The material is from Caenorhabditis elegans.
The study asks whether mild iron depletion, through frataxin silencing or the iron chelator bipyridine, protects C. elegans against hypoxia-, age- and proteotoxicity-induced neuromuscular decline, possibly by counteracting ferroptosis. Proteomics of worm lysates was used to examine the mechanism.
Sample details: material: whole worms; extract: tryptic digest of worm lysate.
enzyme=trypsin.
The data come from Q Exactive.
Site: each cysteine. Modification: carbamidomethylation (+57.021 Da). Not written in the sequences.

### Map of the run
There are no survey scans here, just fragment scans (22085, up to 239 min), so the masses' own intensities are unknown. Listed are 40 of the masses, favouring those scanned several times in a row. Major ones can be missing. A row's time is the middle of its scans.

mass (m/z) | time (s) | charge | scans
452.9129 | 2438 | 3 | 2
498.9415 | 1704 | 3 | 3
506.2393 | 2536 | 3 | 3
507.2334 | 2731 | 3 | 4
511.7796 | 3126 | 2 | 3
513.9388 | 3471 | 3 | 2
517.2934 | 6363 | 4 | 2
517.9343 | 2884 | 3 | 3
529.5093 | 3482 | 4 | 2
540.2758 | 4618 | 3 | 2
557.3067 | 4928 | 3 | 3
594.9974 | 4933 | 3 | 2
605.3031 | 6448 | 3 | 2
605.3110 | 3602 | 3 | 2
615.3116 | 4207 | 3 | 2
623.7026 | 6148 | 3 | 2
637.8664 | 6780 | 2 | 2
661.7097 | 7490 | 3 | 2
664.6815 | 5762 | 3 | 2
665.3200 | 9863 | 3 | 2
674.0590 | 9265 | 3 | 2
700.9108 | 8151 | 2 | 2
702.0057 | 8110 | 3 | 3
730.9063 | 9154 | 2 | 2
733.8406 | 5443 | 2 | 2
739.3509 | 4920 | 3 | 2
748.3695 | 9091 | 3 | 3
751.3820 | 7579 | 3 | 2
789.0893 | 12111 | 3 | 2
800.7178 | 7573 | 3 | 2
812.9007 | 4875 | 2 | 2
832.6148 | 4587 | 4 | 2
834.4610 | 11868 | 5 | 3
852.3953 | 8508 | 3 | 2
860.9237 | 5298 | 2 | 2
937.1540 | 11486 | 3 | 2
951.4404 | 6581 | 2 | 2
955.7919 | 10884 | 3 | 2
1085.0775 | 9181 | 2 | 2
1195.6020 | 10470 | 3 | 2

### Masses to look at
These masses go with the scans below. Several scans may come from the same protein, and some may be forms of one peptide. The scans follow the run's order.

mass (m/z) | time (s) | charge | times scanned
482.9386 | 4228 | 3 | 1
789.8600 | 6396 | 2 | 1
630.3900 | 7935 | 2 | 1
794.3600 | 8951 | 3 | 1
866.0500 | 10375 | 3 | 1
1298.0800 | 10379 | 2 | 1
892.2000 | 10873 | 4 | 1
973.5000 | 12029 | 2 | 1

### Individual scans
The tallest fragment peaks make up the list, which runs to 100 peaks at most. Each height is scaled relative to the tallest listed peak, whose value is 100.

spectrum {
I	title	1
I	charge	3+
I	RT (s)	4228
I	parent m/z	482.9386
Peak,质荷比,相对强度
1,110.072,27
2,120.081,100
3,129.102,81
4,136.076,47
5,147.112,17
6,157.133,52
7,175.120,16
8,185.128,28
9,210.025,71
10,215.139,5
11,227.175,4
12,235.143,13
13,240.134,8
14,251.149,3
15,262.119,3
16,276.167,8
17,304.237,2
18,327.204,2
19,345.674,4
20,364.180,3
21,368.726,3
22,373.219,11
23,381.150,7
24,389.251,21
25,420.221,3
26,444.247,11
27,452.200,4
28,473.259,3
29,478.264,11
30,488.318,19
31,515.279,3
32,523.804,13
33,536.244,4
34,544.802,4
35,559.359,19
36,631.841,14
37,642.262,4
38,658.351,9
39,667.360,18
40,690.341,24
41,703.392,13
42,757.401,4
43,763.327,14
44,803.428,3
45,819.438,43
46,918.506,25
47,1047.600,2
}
Peptide call: LASEKVEMAVLTR
Chance of being right: 99%
Not ruled out: none
Source protein: Proteasome subunit alpha type-4 (pas-3, Q9N599)
Annotated peaks:
157.13 → a2
175.12 → y1
185.13 → b2
276.17 → y2
389.25 → y3
444.25 → internal-SEKV
488.32 → y4
523.80 → y9^2
559.36 → y5
631.84 → y11^2
658.35 → y12-H2O^2
667.36 → y12^2
757.40 → b7
819.44 → y7
918.51 → y8

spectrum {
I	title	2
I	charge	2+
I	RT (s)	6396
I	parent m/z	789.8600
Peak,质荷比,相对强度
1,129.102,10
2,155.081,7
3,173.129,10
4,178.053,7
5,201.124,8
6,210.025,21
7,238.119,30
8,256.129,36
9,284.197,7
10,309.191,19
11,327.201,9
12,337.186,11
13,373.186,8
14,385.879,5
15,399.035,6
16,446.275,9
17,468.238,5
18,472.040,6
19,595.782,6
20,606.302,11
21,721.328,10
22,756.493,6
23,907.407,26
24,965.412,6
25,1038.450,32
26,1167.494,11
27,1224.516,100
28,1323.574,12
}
Peptide call: GPTVGEMWDCASLR
Chance of being right: 99%
Not ruled out: none
Source protein: Domain of unknown function DB domain-containing protein (dao-2, Q86LS4)
Annotated peaks:
155.08 → b2
173.13 → internal-TV-CO
201.12 → internal-TV
238.12 → b3-H2O
256.13 → b3
337.19 → b4-H2O
446.28 → y4
606.30 → y5
721.33 → y6
907.41 → y7
1038.45 → y8
1167.49 → y9
1224.52 → y10
1323.57 → y11

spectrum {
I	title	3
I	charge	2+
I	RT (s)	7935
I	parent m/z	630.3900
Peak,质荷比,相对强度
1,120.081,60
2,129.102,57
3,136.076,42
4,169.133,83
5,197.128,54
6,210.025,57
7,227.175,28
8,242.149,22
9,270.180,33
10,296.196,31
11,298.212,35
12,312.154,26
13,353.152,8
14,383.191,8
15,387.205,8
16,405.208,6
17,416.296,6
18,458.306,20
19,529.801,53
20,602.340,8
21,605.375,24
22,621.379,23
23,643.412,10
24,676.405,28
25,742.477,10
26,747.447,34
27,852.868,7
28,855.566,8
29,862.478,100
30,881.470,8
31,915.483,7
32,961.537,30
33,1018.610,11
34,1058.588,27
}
Peptide call: QLYIVNLGVLK
Chance of being right: 90%
Not ruled out: none
Source protein: FHA domain-containing protein (edc-4, A0A8S4QCB9)
Annotated peaks:
129.10 → y1-H2O
136.08 → immonium Y
242.15 → b2
387.21 → b3-H2O
405.21 → b3
621.38 → precursor-H2O^2
643.41 → y6
742.48 → y7
855.57 → y8
1018.61 → y9
Another precursor seems to contribute: MAPVDAAFAVLR, 2+, precursor 630.84. Ions: y4 458.31, y5 605.38, y7 747.45, y8 862.48, y9 961.54, y10 1058.59

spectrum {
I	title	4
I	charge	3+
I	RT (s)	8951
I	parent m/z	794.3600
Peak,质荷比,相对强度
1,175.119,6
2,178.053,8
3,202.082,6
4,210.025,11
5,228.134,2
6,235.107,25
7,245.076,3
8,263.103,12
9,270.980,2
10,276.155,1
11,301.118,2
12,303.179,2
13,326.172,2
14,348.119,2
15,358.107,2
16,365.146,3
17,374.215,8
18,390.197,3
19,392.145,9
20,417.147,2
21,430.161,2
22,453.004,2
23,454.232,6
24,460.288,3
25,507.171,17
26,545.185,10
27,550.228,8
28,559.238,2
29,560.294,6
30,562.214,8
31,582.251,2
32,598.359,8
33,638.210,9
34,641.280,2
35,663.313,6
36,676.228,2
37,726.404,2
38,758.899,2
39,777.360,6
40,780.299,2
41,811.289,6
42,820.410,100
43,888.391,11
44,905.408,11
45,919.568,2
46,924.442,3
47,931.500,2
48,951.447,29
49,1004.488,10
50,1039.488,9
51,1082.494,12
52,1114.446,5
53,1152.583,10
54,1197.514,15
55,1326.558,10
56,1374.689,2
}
Peptide call: NSYGEEMPVEQLVQNLCNEK
Chance of being right: 99%
Not ruled out: none
Source protein: Proteasome subunit alpha type-4 (pas-3, Q9N599)
Annotated peaks:
202.08 → b2
276.16 → y2
348.12 → b3-NH3
365.15 → b3
390.20 → y3
550.23 → y4
663.31 → y5
777.36 → y6
811.29 → b7
888.39 → y7-NH3
905.41 → y7
1004.49 → y8
1374.69 → y11
Another precursor seems to contribute: DFEDMMPYWAQR, 2+, precursor 794.83. Ions: y1 175.12, b2 263.10, y2 303.18, y3 374.22, b3 392.15, b4 507.17, y4 560.29, b5 638.21, y6 820.41, y7 951.45, y8 1082.49, y9 1197.51, y10 1326.56

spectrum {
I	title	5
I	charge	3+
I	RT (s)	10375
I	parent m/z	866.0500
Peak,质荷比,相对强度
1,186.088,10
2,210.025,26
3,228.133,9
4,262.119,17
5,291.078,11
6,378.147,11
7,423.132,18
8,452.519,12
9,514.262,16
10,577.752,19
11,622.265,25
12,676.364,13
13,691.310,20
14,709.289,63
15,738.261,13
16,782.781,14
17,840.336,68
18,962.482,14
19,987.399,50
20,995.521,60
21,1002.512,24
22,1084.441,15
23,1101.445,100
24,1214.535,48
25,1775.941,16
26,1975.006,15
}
Peptide call: FCDFNALSQANILNFMSTCGER with an M+1 precursor
Chance of being right: 75%
Not ruled out: FCDFNALSQAN(+0.98)ILNFMSTCGER [5%]; none of these [20%]
Source protein: Domain of unknown function DB domain-containing protein (dao-2, Q86LS4)
Annotated peaks (best match):
186.09 → internal-NA
228.13 → internal-NI
262.12 → internal-FN
423.13 → b3
622.27 → y5
709.29 → y6
738.26 → b6-NH3
840.34 → y7
987.40 → y8
1101.45 → y9
1214.54 → y10

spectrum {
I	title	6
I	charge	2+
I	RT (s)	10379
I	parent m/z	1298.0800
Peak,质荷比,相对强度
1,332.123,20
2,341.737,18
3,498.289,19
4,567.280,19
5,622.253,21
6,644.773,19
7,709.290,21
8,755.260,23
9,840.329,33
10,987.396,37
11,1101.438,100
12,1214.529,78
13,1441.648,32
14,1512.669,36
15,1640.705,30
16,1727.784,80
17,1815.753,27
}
Peptide call: FCDFNALSQANILNFMSTCGER
Chance of being right: 90%
Not ruled out: none
Source protein: Domain of unknown function DB domain-containing protein (dao-2, Q86LS4)
Annotated peaks:
622.25 → y5
709.29 → y6
840.33 → y7
987.40 → y8
1101.44 → y9
1214.53 → y10
1441.65 → y12
1727.78 → y15

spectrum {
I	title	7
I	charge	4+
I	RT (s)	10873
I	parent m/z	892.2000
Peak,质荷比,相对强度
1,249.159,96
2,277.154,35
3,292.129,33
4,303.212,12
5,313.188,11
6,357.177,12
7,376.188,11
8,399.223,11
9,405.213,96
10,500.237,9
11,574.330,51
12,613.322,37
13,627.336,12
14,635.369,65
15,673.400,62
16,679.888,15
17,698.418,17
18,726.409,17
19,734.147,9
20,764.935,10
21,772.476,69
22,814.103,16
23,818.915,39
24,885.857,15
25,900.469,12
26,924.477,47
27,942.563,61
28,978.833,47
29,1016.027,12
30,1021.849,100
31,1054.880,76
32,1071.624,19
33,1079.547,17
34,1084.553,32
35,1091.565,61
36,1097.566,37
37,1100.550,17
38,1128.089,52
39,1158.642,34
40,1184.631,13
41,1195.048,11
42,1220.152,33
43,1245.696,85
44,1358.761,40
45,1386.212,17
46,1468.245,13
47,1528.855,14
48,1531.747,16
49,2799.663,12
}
Peptide call: LYQVEYAMEAISHAGTCLGILSSEGIVVAAERK
Chance of being right: 90%
Not ruled out: none
Source protein: Proteasome subunit alpha type-4 (pas-3, Q9N599)
Annotated peaks:
249.16 → a2
277.15 → b2
292.13 → internal-YQ
303.21 → y2
357.18 → internal-QVE
399.22 → internal-EGIV
405.21 → b3
574.33 → y5
673.40 → y6
679.89 → y13^2
764.94 → y15^2
772.48 → y7
900.47 → y26^3
942.56 → y9
1071.62 → y10
1128.09 → y22^2
1158.64 → y11
1184.63 → y23^2
1220.15 → y24^2
1245.70 → y12
1358.76 → y13
1528.86 → y15
1531.75 → y29^2

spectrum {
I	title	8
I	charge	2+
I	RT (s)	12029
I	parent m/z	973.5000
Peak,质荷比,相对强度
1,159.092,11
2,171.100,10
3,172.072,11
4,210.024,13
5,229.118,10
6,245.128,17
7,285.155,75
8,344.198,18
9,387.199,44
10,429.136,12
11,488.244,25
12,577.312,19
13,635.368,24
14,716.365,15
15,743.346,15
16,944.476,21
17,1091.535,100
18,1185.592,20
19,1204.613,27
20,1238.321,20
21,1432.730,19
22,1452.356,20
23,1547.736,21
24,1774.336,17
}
Peptide call: NGLIDDLIFLDDLTPDR with an M+1 precursor
Chance of being right: 99%
Not ruled out: none
Source protein: FHA domain-containing protein (edc-4, A0A8S4QCB9)
Annotated peaks:
172.07 → b2
229.12 → internal-ID
285.16 → b3
387.20 → y3
488.24 → y4
716.37 → y6
944.48 → y8
1091.54 → y9
1204.61 → y10
1432.73 → y12
1547.74 → y13

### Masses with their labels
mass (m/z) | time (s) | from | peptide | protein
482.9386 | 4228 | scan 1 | LASEKVEMAVLTR | pas-3
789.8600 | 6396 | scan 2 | GPTVGEMWDCASLR | dao-2
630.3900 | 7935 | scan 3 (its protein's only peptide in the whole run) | QLYIVNLGVLK | edc-4 (rests on one peptide)
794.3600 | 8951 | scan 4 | NSYGEEMPVEQLVQNLCNEK | pas-3
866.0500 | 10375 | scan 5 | FCDFNALSQANILNFMSTCGER with an M+1 precursor (uncertain) | dao-2
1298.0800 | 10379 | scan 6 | FCDFNALSQANILNFMSTCGER | dao-2
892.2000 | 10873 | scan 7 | LYQVEYAMEAISHAGTCLGILSSEGIVVAAERK | pas-3
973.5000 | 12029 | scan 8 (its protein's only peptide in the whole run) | NGLIDDLIFLDDLTPDR with an M+1 precursor | edc-4 (rests on one peptide)

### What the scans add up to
- Scans 1, 4 and 7: 3 peptides of Proteasome subunit alpha type-4 (pas-3, Q9N599). These scans cover residues 18-50, 99-118 and 203-215 of its 250 residues.
- Scans 2, 5 and 6: 2 peptides of Domain of unknown function DB domain-containing protein (dao-2, Q86LS4). These scans cover residues 41-76 of its 136 residues.
- Scans 3 and 8: 2 peptides of FHA domain-containing protein (edc-4, A0A8S4QCB9). These scans cover residues 196-206 and 289-305 of its 845 residues.